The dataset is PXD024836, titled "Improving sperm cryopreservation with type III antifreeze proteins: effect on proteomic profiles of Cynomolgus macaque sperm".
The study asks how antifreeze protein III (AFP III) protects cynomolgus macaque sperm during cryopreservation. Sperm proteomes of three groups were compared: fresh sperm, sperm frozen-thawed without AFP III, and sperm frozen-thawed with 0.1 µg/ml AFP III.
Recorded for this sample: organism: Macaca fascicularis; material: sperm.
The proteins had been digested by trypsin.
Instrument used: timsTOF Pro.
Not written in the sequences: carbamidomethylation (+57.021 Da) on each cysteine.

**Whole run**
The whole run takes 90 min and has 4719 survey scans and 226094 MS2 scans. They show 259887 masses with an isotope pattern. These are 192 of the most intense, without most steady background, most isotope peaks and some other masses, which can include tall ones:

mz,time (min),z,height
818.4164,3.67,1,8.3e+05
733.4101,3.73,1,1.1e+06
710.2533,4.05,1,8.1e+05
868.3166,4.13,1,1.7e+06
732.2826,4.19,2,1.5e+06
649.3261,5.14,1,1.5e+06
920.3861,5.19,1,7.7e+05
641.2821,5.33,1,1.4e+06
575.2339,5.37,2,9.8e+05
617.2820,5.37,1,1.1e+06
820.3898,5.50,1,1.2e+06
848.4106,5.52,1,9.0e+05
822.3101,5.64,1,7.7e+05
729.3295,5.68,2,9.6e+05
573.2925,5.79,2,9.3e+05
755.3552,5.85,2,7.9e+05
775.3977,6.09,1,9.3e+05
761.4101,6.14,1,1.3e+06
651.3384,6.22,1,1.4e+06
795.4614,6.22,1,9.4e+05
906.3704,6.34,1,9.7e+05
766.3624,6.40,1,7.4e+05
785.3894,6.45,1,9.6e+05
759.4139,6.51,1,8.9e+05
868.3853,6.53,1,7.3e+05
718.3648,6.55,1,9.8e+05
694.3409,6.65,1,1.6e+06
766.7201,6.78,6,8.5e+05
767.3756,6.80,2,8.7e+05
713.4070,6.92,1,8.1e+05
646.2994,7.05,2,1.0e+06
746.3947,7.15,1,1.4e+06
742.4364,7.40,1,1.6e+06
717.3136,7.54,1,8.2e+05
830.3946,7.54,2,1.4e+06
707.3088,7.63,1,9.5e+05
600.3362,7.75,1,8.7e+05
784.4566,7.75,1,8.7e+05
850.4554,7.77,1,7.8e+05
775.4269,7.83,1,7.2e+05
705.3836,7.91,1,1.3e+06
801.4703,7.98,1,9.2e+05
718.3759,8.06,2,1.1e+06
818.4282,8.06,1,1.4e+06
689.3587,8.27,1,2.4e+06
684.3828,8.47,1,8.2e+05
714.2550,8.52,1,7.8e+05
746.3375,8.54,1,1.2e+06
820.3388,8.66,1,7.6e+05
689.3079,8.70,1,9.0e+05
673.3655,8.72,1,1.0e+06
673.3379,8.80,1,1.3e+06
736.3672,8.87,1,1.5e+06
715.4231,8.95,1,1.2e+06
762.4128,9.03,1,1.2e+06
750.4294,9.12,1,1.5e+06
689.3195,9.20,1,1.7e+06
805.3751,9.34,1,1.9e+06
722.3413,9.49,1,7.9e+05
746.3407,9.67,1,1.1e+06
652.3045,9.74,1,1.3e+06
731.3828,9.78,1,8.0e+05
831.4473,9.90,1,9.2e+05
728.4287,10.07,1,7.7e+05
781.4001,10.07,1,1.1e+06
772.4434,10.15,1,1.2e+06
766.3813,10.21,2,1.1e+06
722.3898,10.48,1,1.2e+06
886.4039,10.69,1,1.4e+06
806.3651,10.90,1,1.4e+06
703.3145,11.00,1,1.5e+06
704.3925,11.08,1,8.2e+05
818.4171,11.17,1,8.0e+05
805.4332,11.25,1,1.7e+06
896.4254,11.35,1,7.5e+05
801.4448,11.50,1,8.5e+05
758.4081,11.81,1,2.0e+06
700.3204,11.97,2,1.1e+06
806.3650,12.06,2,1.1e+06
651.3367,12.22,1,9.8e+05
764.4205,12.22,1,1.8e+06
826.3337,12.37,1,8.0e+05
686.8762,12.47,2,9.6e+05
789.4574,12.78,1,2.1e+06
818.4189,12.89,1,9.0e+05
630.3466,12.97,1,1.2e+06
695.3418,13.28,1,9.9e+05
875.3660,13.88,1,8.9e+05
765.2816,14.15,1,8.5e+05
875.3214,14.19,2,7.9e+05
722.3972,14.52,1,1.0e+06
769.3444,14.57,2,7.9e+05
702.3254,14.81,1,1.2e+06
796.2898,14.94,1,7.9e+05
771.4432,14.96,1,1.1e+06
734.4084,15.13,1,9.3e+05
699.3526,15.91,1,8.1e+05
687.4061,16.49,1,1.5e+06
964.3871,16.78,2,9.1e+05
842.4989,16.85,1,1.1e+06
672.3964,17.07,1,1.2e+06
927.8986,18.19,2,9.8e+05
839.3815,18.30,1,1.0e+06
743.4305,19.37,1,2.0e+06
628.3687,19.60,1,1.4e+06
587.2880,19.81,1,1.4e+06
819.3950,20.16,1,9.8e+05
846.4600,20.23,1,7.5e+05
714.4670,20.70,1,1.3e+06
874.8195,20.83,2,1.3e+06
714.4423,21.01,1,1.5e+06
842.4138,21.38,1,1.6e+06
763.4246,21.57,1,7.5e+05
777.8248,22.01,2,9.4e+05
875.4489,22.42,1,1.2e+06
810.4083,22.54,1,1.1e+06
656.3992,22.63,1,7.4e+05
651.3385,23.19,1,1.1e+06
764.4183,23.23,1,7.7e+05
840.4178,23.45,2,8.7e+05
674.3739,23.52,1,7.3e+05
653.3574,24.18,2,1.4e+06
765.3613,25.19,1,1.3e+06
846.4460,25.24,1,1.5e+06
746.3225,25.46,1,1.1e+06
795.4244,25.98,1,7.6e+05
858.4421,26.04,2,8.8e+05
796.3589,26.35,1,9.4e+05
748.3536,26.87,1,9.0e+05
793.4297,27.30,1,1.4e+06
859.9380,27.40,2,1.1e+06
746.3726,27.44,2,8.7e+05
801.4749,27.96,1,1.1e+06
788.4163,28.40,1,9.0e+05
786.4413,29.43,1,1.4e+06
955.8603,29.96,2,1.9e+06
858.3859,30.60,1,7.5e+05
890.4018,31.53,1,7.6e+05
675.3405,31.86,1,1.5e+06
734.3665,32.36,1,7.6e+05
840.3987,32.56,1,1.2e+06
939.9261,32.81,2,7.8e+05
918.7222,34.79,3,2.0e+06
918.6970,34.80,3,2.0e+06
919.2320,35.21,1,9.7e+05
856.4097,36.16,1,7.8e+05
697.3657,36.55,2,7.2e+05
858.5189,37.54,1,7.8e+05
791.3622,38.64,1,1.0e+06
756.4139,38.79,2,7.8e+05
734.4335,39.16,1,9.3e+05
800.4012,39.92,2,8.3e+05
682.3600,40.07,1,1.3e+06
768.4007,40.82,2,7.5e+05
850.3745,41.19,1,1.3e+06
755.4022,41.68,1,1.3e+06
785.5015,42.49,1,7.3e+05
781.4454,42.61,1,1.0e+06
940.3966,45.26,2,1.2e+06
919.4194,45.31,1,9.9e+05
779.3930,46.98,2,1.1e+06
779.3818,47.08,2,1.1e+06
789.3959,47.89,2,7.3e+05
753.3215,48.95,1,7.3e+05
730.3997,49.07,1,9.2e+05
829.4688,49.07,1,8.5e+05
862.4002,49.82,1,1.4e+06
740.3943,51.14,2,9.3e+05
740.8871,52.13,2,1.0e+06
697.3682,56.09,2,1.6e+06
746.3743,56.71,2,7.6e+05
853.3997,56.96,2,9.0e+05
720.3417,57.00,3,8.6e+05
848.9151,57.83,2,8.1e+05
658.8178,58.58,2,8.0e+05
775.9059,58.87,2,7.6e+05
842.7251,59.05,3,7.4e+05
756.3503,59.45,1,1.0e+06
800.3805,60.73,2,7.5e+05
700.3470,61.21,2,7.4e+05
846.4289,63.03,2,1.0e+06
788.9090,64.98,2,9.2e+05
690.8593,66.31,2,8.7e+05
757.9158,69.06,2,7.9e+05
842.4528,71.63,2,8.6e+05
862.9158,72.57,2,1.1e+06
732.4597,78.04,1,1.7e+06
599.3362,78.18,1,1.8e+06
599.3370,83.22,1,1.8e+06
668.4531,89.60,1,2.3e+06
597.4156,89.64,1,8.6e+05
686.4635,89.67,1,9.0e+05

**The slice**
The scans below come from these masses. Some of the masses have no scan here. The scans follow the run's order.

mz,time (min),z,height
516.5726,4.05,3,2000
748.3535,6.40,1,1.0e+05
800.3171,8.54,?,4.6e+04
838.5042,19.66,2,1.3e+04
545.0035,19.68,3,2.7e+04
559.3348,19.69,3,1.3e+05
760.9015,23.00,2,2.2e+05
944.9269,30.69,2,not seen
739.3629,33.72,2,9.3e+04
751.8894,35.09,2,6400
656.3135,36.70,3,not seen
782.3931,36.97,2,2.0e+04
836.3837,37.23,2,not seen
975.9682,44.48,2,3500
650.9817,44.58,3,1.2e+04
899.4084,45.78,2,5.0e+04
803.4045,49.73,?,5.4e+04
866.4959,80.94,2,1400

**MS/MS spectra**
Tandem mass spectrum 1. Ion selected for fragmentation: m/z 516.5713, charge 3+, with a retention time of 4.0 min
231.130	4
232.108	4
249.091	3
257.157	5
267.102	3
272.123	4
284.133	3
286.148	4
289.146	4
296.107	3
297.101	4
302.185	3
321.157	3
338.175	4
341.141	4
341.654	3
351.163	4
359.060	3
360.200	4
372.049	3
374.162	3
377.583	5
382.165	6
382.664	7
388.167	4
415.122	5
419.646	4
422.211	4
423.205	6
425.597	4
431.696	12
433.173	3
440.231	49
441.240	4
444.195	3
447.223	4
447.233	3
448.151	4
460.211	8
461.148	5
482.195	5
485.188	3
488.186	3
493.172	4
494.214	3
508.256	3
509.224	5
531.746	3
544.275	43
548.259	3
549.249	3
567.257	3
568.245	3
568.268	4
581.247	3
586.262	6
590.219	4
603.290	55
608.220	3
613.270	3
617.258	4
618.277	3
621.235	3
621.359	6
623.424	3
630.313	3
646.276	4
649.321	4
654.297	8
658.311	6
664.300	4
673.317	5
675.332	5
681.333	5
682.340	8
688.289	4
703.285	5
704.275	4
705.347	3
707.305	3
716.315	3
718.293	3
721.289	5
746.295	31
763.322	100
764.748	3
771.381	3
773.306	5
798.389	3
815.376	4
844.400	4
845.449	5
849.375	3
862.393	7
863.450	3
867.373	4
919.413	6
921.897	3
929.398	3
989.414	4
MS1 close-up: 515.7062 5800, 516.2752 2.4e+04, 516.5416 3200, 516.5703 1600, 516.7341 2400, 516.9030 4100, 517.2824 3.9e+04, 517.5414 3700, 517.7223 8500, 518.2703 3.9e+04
Peptide matches:
* QFHAT(-18.01)HYHPSNAR 35%
* something unlisted 65%
Annotation: 284.133 (b5^2), 360.200 (y3), 447.233 (y4), 494.214 (b8-NH3^2), 544.275 (y5), 549.249 (b5-H2O), 567.257 (b5), 568.268 (y10^2), 586.262 (b10-NH3^2), 664.300 (y6-NH3), 681.333 (y6), 844.400 (y7), 849.375 (b7-H2O), 867.373 (b7)

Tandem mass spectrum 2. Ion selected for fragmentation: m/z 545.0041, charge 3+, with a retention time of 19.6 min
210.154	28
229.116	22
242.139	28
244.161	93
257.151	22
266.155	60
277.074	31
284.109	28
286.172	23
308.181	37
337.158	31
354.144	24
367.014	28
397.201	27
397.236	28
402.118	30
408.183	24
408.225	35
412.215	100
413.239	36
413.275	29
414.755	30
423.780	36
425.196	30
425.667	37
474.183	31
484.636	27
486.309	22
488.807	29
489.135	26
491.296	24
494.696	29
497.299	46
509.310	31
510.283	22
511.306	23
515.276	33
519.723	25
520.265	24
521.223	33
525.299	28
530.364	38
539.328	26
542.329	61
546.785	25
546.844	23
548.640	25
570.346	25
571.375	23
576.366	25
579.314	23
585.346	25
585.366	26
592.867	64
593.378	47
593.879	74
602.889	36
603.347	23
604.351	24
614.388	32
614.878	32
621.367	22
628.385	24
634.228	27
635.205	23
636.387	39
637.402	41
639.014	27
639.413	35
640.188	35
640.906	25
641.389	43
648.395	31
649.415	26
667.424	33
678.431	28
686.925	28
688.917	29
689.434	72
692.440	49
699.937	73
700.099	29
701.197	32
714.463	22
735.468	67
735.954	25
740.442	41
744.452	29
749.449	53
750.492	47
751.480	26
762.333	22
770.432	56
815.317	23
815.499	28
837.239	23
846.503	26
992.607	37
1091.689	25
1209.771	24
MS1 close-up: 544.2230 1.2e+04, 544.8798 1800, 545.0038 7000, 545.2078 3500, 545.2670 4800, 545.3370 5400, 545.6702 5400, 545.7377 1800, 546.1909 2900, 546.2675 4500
Peptide matches:
* KQTALVELLKHKPK 99%
Annotation: 244.161 (y2), 286.172 (int TAL), 412.215 (b4-NH3), 423.780 (y7-NH3^2), 509.310 (y4), 525.299 (b5-NH3), 539.328 (precursor-NH3^3), 542.329 (b5), 593.879 (y10-H2O^2), 602.889 (y10^2), 637.402 (y5), 641.389 (b6), 686.925 (b12-NH3^2), 688.917 (y12^2), 744.452 (y13-NH3^2), 750.492 (y6), 770.432 (b7), 992.607 (y8), 1091.689 (y9)

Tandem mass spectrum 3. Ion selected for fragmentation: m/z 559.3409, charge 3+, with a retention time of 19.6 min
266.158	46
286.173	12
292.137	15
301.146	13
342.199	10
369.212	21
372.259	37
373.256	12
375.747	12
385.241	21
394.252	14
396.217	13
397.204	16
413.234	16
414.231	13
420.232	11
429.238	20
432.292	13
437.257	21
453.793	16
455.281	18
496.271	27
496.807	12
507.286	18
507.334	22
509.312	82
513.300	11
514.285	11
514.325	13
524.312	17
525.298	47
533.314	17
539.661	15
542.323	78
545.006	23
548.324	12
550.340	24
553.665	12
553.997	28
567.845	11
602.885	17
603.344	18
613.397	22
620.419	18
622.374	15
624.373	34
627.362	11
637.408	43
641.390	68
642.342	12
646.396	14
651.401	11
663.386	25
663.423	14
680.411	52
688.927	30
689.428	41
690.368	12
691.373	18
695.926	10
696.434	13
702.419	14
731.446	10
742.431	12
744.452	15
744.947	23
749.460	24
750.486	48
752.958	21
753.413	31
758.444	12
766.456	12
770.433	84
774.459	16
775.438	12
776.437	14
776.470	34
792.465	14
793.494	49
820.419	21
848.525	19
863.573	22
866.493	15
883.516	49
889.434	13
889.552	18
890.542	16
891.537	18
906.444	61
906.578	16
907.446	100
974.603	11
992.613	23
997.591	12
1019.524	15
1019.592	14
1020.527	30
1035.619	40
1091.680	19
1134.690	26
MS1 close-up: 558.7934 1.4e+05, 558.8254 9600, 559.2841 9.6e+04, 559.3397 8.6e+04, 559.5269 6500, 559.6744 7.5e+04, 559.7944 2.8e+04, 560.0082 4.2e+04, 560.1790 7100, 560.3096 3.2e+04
Relative to scan 2, the neutral mass is about 43.01 Da heavier. Recurring here: scan 2's b5, b6, b7 and y4. Moved by the same mass: scan 2's y5 to 680.411, y6 to 793.494, y8 to 1035.619, y9 to 1134.690.
Peptide matches:
* KQTALVELLK(+43.01)HKPK 90%
Annotation: 286.173 (int TAL), 301.146 (int QTA), 342.199 (int LVE), 372.259 (y3), 385.241 (int TALV), 413.234 (int ALVE), 414.231 (int QTAL), 429.238 (b4), 437.257 (int K(+43.01)HK), 453.793 (y7^2), 455.281 (int LVEL), 509.312 (y4), 514.325 (a5), 524.312 (b5-H2O), 525.298 (b5-NH3), 542.323 (b5), 550.340 (int LK(+43.01)HK), 553.665 (precursor-NH3^3), 567.845 (y9^2), 613.397 (a6), 641.390 (b6), 663.386 (y5-NH3), 680.411 (y5), 753.413 (b7-NH3), 770.433 (b7), 774.459 (y13^2), 776.470 (y6-NH3), 793.494 (y6), 866.493 (b8-NH3), 883.516 (b8), 889.552 (y7-NH3), 906.578 (y7), 1035.619 (y8), 1134.690 (y9)

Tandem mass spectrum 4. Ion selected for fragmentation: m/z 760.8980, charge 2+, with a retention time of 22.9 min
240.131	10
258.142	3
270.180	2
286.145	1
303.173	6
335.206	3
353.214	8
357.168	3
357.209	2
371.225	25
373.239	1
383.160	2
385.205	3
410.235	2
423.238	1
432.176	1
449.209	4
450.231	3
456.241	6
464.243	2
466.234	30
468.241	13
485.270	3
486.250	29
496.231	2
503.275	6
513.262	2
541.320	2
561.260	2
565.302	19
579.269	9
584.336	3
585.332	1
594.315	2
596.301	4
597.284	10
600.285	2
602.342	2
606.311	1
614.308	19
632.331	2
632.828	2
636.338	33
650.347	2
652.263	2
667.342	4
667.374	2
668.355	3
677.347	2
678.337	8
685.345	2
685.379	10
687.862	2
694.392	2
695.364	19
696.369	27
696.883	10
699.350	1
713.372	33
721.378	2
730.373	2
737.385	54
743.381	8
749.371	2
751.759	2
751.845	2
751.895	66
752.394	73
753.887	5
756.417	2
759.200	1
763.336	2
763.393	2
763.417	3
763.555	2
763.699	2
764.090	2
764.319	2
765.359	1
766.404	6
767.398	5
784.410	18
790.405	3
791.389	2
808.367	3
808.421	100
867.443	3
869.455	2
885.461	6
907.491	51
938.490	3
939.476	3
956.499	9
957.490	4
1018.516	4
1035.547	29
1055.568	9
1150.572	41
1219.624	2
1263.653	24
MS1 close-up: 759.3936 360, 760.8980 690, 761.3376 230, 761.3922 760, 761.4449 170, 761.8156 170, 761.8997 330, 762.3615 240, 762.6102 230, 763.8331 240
Peptide matches:
* EKLDQVATAVYQR 99%
Annotation: 240.131 (b2-H2O), 258.142 (b2), 286.145 (y2-NH3), 303.173 (y2), 353.214 (b3-H2O), 357.209 (int KLD), 371.225 (b3), 449.209 (y3-NH3), 456.241 (int LDQV), 466.234 (y3), 468.241 (b4-H2O), 485.270 (int KLDQ), 486.250 (b4), 565.302 (y4), 596.301 (b5-H2O), 597.284 (b5-NH3), 614.308 (b5), 632.331 (y11^2), 632.828 (y11^2 isotope), 636.338 (y5), 685.379 (a6), 687.862 (y12-NH3^2), 695.364 (b6-H2O), 713.372 (b6), 737.385 (y6), 751.895 (precursor-H2O^2), 752.394 (precursor-H2O^2 isotope), 756.417 (a7), 766.404 (b7-H2O), 784.410 (b7), 790.405 (y7-H2O), 791.389 (y7-NH3), 808.421 (y7), 867.443 (b8-H2O), 885.461 (b8), 907.491 (y8), 938.490 (b9-H2O), 939.476 (b9-NH3), 956.499 (b9), 1018.516 (y9-NH3), 1035.547 (y9), 1055.568 (b10), 1150.572 (y10), 1263.653 (y11)

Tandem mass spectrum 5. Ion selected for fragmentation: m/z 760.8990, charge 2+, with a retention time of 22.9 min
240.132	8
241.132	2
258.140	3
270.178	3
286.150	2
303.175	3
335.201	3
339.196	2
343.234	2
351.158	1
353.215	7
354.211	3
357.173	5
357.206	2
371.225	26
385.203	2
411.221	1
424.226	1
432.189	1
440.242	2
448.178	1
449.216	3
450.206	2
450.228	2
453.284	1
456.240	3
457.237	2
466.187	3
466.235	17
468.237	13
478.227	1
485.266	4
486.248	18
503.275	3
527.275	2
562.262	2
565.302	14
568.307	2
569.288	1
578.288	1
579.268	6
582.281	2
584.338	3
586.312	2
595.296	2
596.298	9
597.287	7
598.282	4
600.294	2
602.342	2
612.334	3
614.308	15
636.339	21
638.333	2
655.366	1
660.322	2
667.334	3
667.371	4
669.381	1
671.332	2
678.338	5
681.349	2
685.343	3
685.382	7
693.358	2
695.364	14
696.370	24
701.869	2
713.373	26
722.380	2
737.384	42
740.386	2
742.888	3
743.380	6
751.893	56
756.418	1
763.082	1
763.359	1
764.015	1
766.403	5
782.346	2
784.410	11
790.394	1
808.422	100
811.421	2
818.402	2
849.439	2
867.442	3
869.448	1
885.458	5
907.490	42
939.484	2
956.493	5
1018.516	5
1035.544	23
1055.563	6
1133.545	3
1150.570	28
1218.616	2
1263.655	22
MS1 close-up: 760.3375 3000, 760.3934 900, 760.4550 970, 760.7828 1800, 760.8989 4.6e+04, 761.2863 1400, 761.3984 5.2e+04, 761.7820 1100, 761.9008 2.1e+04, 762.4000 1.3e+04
Same precursor as scan 4 and at about the same time. Recurring here: that scan's y4, y5, y6, y7, y8, y9, y10 and y11.
Peptide matches:
* EKLDQVATAVYQR 99%
Annotation: 240.132 (b2-H2O), 258.140 (b2), 286.150 (y2-NH3), 303.175 (y2), 353.215 (b3-H2O), 357.173 (int LDQ), 357.206 (int KLD), 371.225 (b3), 456.240 (int LDQV), 466.235 (y3), 468.237 (b4-H2O), 485.266 (int KLDQ), 486.248 (b4), 565.302 (y4), 586.312 (a5), 596.298 (b5-H2O), 614.308 (b5), 636.339 (y5), 685.382 (a6), 695.364 (b6-H2O), 713.373 (b6), 737.384 (y6), 751.893 (precursor-H2O^2), 756.418 (a7), 766.403 (b7-H2O), 784.410 (b7), 808.422 (y7), 867.442 (b8-H2O), 885.458 (b8), 907.490 (y8), 956.493 (b9), 1018.516 (y9-NH3), 1035.544 (y9), 1055.563 (b10), 1133.545 (y10-NH3), 1150.570 (y10), 1218.616 (b11), 1263.655 (y11)

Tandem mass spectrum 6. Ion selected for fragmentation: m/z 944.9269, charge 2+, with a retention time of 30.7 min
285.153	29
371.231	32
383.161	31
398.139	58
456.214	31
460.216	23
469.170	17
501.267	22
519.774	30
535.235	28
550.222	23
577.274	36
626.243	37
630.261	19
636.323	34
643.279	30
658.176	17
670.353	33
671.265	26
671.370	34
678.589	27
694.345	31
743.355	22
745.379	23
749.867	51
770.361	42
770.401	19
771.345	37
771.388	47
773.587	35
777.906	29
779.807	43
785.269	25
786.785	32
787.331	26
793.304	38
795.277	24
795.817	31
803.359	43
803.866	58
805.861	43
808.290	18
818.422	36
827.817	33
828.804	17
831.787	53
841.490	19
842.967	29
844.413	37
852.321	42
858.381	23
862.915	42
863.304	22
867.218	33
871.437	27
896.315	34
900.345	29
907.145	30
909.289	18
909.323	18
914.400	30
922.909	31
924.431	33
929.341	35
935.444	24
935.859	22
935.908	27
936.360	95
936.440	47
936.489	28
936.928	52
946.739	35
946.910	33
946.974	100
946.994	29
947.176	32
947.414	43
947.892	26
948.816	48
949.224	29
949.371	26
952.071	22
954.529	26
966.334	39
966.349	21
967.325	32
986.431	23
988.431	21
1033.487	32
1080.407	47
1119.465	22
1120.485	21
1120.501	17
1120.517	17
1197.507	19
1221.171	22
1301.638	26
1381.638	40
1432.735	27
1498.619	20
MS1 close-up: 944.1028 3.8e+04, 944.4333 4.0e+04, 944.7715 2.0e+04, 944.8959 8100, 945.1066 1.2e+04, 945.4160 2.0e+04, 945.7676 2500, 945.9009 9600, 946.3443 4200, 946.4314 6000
Peptide matches: no peptide assigned

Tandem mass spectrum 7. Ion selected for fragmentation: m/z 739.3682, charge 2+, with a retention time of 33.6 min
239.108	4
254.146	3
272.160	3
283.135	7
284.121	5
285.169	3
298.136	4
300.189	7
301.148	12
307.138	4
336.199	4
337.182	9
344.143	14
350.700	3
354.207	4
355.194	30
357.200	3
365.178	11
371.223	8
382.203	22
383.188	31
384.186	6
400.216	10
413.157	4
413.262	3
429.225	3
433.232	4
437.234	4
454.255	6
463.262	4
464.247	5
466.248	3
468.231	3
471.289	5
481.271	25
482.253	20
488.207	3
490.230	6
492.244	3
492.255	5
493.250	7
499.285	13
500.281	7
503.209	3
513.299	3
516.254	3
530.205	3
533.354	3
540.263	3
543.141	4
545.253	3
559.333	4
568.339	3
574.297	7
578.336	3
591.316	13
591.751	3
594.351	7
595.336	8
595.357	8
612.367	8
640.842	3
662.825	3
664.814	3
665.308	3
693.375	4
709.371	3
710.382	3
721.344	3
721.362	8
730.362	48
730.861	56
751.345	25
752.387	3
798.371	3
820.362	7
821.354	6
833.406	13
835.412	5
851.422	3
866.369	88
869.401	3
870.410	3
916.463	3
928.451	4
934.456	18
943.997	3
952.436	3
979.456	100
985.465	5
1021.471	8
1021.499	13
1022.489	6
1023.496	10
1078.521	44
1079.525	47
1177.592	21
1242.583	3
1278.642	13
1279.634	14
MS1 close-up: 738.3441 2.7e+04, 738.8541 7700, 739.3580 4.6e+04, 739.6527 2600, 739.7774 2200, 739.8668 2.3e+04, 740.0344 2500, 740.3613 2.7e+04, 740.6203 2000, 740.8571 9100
Peptide matches:
* QATVVLN(+0.98)CVGPYR 99%
Annotation: 254.146 (int VGP), 272.160 (int ATV), 283.135 (b3-H2O), 284.121 (b3-NH3), 300.189 (int TVV), 301.148 (b3), 371.223 (int ATVV), 382.203 (b4-H2O), 383.188 (b4-NH3), 400.216 (b4), 471.289 (a5), 481.271 (b5-H2O), 482.253 (b5-NH3), 490.230 (y8^2), 492.255 (y4), 499.285 (b5), 574.297 (y5-NH3), 591.316 (y5), 594.351 (b6-H2O), 595.336 (b6-NH3), 612.367 (b6), 709.371 (b7-H2O), 710.382 (b7-NH3), 730.362 (precursor-H2O^2), 730.861 (precursor-NH3^2), 751.345 (y6), 866.369 (y7), 869.401 (b8-H2O), 870.410 (b8-NH3), 979.456 (y8), 1078.521 (y9), 1079.525 (y9 isotope), 1177.592 (y10), 1278.642 (y11)

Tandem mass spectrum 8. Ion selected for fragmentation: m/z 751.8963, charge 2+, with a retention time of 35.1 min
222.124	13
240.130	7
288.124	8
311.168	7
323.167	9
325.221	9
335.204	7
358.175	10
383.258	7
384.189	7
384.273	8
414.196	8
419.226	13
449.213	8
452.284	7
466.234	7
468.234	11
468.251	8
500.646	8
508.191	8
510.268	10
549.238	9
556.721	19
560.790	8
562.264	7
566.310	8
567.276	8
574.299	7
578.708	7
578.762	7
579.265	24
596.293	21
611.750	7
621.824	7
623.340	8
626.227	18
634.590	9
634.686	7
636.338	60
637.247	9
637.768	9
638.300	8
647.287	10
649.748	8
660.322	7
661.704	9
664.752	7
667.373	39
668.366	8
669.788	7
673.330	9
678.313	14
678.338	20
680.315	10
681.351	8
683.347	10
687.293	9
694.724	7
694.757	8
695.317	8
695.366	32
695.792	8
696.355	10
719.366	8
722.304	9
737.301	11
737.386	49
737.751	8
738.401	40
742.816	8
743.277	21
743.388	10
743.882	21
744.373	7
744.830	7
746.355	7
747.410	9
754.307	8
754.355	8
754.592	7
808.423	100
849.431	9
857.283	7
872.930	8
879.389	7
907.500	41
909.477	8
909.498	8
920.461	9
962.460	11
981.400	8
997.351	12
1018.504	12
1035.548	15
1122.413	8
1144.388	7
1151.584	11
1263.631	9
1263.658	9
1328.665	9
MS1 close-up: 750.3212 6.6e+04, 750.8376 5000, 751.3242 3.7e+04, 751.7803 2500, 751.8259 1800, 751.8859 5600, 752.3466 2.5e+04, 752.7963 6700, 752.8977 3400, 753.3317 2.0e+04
Relative to scan 4, the neutral mass is about 18.00 Da lighter. The peaks in common include scan 4's y3, y5, y6, y7, y8, y9 and y11. Moved by the same mass: scan 4's b4 to 468.251, b5 to 596.293, b6 to 695.366.
Peptide matches:
* (-18.01)-EKLDQVATAVYQR 60%
* something unlisted 40%
Annotation: 222.124 (b2-H2O), 240.130 (b2), 325.221 (a3), 335.204 (b3-H2O), 414.196 (int DQVA), 449.213 (y3-NH3), 466.234 (y3), 468.251 (b4), 510.268 (b10-H2O^2), 567.276 (y10-NH3^2), 579.265 (b5-NH3), 596.293 (b5), 623.340 (y11-H2O^2), 636.338 (y5), 667.373 (a6), 678.338 (b6-NH3), 695.366 (b6), 719.366 (y6-H2O), 737.386 (y6), 743.388 (precursor-NH3^2), 808.423 (y7), 849.431 (b8-H2O), 907.500 (y8), 920.461 (b9-H2O), 1018.504 (y9-NH3), 1035.548 (y9), 1263.658 (y11), 1328.665 (b12)

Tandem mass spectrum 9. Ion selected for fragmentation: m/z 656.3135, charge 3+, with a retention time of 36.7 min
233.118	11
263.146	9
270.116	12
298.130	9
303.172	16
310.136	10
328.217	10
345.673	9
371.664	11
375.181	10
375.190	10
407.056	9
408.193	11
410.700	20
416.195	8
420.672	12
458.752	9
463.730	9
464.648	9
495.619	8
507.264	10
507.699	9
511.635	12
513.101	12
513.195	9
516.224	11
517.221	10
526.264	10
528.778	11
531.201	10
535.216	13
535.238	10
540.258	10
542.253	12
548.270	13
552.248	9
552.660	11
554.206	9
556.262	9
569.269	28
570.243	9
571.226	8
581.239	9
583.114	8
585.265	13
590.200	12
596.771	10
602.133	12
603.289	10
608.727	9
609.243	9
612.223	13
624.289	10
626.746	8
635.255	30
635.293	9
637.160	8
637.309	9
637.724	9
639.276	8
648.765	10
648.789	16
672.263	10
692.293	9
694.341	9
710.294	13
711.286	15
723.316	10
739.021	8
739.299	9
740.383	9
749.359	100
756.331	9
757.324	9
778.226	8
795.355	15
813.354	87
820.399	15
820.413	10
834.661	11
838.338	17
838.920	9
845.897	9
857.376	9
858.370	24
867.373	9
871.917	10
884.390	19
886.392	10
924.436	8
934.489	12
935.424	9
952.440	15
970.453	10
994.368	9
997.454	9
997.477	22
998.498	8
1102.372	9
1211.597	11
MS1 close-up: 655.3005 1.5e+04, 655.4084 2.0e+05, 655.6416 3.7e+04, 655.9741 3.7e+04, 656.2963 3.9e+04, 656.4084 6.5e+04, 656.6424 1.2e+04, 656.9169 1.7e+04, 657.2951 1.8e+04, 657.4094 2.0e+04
Peptide matches:
* PETNQWTLIAPM(+15.99)HEQR 95%
Annotation: 303.172 (y2), 310.136 (b3-H2O), 328.217 (int TLI), 552.248 (y4-NH3), 569.269 (y4), 570.243 (b5), 739.299 (b6-NH3), 749.359 (y6-CH4SO), 756.331 (b6), 795.355 (y6-H2O), 813.354 (y6), 820.399 (y13^2), 857.376 (b7), 867.373 (y7-NH3), 884.390 (y7), 935.424 (y15^2), 952.440 (b8-H2O), 970.453 (b8), 997.477 (y8), 1211.597 (y10)

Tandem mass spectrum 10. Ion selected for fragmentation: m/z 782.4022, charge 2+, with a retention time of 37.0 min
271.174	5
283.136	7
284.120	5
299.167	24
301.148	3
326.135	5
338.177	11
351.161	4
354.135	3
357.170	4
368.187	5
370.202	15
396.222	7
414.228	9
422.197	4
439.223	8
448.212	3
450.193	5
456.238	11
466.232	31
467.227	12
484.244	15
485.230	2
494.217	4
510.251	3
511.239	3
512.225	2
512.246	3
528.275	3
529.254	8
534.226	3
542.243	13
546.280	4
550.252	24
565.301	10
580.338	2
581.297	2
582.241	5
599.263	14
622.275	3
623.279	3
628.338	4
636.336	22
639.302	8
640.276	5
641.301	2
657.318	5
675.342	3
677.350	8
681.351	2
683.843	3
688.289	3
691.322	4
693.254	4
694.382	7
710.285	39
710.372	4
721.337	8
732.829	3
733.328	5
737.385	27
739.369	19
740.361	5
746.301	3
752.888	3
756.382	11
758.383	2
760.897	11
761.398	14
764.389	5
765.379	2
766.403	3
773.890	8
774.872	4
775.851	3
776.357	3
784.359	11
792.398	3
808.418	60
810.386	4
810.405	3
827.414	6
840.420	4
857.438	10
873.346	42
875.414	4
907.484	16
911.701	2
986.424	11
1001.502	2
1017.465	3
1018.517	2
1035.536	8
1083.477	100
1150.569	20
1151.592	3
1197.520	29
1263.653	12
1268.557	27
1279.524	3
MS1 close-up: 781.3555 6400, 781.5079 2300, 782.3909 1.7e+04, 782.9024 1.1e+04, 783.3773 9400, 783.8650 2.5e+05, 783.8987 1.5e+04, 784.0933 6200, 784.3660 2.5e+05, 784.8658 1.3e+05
Relative to scan 5, this peptide measures about 43.01 Da heavier. The peaks in common include that scan's y4, y5, y6, y7, y8, y9, y10 and y11. Shifted by that mass: that scan's b2 to 301.148, b3 to 414.228, b4 to 529.254, b5 to 657.318, b6 to 756.382.
Peptide matches:
* EK(+43.01)LDQVATAVYQR 70%
* (+43.01)-EKLDQVATAVYQR 15%
The peaks do not settle the modification site.
Annotation, taking the likeliest candidate: 283.136 (b2-H2O), 284.120 (b2-NH3), 299.167 (int QVA), 301.148 (b2), 357.170 (int LDQ), 396.222 (b3-H2O), 414.228 (b3), 456.238 (int LDQV), 466.232 (y3), 511.239 (b4-H2O), 512.225 (b4-NH3), 529.254 (b4), 565.301 (y4), 636.336 (y5), 639.302 (b5-H2O), 640.276 (b5-NH3), 657.318 (b5), 737.385 (y6), 756.382 (b6), 773.890 (precursor-NH3^2), 808.418 (y7), 810.386 (b7-NH3), 827.414 (b7), 907.484 (y8), 1018.517 (y9-NH3), 1035.536 (y9), 1150.569 (y10), 1263.653 (y11)

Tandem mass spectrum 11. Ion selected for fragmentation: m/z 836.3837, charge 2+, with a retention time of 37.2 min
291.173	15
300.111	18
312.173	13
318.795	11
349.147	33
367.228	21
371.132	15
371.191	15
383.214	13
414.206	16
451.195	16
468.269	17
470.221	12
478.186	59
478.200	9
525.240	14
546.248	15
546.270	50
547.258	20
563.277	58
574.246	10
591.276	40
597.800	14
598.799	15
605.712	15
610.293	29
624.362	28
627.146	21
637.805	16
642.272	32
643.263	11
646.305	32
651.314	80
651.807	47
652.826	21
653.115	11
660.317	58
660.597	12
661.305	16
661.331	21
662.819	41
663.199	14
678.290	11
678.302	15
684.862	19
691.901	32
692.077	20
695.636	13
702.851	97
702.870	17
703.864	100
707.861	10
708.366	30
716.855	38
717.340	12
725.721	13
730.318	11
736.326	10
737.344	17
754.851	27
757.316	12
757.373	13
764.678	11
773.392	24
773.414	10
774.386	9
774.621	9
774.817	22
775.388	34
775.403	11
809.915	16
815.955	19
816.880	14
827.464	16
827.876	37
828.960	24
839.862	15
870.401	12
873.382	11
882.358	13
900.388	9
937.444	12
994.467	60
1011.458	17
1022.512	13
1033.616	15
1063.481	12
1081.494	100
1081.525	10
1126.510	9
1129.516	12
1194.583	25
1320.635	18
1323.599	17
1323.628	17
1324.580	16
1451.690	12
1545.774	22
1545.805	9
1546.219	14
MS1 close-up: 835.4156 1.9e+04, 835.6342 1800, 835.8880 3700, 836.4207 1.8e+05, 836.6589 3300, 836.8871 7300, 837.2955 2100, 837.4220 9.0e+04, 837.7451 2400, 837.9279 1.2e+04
Peptide matches:
* YGQEISGYIDYAHR 99%
Annotation: 312.173 (y2), 349.147 (b3), 371.191 (int QEI), 383.214 (y3), 478.200 (b4), 546.270 (y4), 563.277 (a5), 574.246 (b5-NH3), 591.276 (b5), 597.800 (y10^2), 661.305 (y5), 678.302 (b6), 717.340 (y12-H2O^2), 754.851 (y13^2), 757.373 (y6-NH3), 774.386 (y6), 827.876 (precursor-NH3^2), 937.444 (y7), 994.467 (y8), 1011.458 (b9), 1063.481 (y9-H2O), 1081.494 (y9), 1126.510 (b10), 1194.583 (y10), 1323.628 (y11), 1451.690 (y12)

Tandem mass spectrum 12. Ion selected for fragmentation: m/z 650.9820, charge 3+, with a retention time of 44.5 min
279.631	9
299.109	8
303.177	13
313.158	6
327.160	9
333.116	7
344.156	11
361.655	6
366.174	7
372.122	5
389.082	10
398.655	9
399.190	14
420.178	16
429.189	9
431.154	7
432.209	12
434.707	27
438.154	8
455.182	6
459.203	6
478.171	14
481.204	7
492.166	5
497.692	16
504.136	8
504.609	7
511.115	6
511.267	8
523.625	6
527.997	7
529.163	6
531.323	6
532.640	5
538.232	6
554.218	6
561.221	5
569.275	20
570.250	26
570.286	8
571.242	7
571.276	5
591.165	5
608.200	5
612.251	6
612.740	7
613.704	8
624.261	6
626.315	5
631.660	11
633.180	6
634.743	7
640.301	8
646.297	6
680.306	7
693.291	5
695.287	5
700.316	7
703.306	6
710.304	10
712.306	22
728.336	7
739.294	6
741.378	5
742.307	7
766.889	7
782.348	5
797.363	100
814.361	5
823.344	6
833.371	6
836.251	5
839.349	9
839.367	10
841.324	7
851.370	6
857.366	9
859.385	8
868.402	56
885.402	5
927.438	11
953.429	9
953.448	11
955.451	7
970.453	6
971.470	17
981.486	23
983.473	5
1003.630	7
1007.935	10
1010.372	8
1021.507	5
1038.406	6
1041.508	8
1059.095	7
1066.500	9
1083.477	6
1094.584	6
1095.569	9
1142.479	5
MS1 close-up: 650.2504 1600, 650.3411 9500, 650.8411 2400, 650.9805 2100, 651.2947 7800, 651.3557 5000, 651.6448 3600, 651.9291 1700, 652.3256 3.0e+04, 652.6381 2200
Compared with scan 9, this peptide measures about 15.99 Da lighter. Shared peaks include that scan's b5, b7, b8, y2 and y4. Moved by the same mass, divided by the ion's charge: that scan's y6 to 797.363, y7 to 868.402, y8 to 981.486, y15^2 to 927.438.
Peptide matches:
* PETNQWTLIAPMHEQR 99%
Annotation: 303.177 (y2), 344.156 (int TNQ), 399.190 (y6^2), 432.209 (y3), 434.707 (y7^2), 569.275 (y4), 570.250 (b5), 700.316 (y5), 739.294 (b6-NH3), 797.363 (y6), 839.367 (b7-H2O), 851.370 (y7-NH3), 857.366 (b7), 868.402 (y7), 927.438 (y15^2), 953.429 (b8-NH3), 970.453 (b8), 981.486 (y8), 1066.500 (b9-NH3), 1094.584 (y9)

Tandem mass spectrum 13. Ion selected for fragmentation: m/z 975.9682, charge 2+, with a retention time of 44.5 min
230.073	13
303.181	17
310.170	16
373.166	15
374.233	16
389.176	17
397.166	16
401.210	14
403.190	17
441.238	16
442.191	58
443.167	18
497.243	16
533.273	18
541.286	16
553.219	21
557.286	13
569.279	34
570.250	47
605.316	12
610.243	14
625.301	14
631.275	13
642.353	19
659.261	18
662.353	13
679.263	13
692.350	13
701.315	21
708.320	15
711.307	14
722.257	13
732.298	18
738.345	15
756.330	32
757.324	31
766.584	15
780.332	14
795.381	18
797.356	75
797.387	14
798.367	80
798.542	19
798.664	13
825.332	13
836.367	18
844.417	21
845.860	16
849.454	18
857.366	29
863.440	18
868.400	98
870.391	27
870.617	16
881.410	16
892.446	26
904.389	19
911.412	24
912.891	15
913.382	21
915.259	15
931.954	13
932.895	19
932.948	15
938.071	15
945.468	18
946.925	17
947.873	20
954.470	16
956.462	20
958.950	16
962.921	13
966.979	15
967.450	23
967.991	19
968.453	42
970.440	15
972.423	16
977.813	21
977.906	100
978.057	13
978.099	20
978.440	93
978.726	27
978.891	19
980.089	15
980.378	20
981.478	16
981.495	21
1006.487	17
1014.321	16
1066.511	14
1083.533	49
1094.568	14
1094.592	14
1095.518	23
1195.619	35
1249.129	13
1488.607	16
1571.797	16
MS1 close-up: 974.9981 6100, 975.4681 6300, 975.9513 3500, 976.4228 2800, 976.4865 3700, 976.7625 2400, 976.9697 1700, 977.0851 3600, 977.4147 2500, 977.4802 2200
Same neutral mass as scan 12, at another charge and at about the same time. Shared peaks include that scan's b5, b7, y2, y4, y7, y8 and y9.
Peptide matches:
* PETNQWTLIAPMHEQR 99%
Annotation: 303.181 (y2), 442.191 (b4), 553.219 (b5-NH3), 569.279 (y4), 570.250 (b5), 756.330 (b6), 780.332 (y6-NH3), 797.387 (y6), 857.366 (b7), 868.400 (y7), 966.979 (precursor-H2O^2), 967.450 (precursor-NH3^2), 981.495 (y8), 1066.511 (b9-NH3), 1083.533 (b9), 1094.568 (y9), 1195.619 (y10)

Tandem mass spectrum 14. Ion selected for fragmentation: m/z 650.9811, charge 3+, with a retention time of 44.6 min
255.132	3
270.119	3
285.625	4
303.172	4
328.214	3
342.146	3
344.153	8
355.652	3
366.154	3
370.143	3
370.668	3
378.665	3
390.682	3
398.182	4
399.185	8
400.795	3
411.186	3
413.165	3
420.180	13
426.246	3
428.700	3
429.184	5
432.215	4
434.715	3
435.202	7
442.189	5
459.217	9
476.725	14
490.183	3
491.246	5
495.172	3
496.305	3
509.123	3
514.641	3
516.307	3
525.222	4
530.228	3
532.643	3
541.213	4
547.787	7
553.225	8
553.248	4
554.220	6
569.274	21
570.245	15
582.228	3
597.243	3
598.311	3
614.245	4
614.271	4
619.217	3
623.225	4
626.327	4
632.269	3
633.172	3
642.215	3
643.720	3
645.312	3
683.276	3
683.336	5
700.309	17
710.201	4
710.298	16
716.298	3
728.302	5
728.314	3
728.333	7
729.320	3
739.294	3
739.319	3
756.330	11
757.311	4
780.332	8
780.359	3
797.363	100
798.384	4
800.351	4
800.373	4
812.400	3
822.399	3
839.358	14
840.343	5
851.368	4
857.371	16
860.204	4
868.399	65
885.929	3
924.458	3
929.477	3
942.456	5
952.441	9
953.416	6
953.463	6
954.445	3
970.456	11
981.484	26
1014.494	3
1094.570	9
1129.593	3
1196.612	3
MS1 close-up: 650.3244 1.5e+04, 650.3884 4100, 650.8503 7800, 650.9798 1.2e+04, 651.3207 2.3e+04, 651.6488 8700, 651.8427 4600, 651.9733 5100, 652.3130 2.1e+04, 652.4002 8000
Same neutral mass as scan 13, in a different charge state and at about the same time. The peaks in common include that scan's b4, b5, b6, b7, y4, y7, y8 and y9.
Peptide matches:
* PETNQWTLIAPMHEQR 99%
Annotation: 303.172 (y2), 342.146 (y5-NH3^2), 344.153 (int TNQ), 366.154 (int PMH), 399.185 (y6^2), 429.184 (int NQW), 432.215 (y3), 442.189 (b4), 491.246 (y8^2), 530.228 (int TNQW), 547.787 (y9^2), 553.225 (b5-NH3), 569.274 (y4), 570.245 (b5), 598.311 (y10^2), 645.312 (precursor-NH3^3), 683.276 (y5-NH3), 700.309 (y5), 728.333 (a6), 739.294 (b6-NH3), 756.330 (b6), 780.332 (y6-NH3), 797.363 (y6), 812.400 (y13^2), 839.358 (b7-H2O), 840.343 (b7-NH3), 851.368 (y7-NH3), 857.371 (b7), 868.399 (y7), 942.456 (a8), 952.441 (b8-H2O), 953.416 (b8-NH3), 970.456 (b8), 981.484 (y8), 1094.570 (y9)

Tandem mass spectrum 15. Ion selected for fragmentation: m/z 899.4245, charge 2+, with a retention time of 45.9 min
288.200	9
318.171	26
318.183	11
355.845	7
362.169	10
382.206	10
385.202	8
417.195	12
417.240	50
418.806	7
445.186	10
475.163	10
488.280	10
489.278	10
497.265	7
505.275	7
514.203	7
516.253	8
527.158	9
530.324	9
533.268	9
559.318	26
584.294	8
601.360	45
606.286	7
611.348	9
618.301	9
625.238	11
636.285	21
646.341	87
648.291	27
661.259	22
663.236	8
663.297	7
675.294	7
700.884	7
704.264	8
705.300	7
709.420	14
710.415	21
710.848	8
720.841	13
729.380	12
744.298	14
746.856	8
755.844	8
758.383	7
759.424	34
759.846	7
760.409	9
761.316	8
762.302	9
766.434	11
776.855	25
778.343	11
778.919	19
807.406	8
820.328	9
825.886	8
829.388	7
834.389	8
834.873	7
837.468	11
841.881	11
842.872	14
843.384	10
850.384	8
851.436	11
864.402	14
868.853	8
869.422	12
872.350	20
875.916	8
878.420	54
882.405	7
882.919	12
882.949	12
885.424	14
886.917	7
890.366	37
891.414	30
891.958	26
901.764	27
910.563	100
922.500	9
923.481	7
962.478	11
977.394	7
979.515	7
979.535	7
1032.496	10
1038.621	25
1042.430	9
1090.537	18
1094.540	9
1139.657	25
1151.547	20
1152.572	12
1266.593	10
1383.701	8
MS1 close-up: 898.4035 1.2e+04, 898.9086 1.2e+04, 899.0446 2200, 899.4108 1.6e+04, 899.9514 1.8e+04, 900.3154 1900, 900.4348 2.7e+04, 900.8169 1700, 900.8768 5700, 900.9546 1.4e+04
Peptide matches:
* VFDK(+43.01)DGNGYISAAELR 90%
Annotation: 288.200 (y2), 362.169 (b3), 385.202 (int AAEL), 417.240 (y3), 488.280 (y4), 505.275 (a4), 516.253 (b4-NH3), 533.268 (b4), 559.318 (y5), 646.341 (y6), 648.291 (b5), 755.844 (b14^2), 759.424 (y7), 922.500 (y8), 962.478 (y9-NH3), 979.515 (y9)

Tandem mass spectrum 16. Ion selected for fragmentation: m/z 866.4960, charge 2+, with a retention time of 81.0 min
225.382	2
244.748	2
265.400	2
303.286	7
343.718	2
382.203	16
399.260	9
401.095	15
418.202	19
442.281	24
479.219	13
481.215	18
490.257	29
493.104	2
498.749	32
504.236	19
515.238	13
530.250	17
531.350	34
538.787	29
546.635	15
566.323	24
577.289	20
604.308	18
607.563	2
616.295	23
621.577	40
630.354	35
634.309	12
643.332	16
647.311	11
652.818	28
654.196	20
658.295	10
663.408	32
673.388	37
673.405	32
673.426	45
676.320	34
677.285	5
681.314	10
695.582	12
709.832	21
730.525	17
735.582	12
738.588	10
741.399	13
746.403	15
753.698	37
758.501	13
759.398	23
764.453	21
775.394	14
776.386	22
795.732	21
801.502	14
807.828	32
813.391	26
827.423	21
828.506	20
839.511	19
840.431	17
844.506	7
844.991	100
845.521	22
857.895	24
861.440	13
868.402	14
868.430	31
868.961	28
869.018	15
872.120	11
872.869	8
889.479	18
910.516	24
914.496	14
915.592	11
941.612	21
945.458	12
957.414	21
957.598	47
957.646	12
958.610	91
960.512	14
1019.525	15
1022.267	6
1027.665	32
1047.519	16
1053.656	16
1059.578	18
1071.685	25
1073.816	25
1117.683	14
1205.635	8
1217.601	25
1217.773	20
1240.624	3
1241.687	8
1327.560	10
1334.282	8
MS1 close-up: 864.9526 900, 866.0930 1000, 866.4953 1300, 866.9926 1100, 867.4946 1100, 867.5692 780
Peptide matches: no peptide assigned

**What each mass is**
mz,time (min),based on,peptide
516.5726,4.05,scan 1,QFHAT(-18.01)HYHPSNAR (only a guess)
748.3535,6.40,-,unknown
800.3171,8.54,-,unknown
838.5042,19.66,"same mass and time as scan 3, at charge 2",KQTALVELLK(+43.01)HKPK
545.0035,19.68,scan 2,KQTALVELLKHKPK
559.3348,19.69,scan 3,KQTALVELLK(+43.01)HKPK
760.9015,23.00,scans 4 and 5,EKLDQVATAVYQR
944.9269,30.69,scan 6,unknown
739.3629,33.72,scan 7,QATVVLN(+0.98)CVGPYR
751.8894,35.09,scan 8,(-18.01)-EKLDQVATAVYQR (uncertain)
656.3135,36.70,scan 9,PETNQWTLIAPM(+15.99)HEQR
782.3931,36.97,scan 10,EK(+43.01)LDQVATAVYQR (site uncertain)
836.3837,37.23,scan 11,YGQEISGYIDYAHR
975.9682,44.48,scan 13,PETNQWTLIAPMHEQR
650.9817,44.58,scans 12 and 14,PETNQWTLIAPMHEQR
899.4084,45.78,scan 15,VFDK(+43.01)DGNGYISAAELR
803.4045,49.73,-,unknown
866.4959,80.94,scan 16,unknown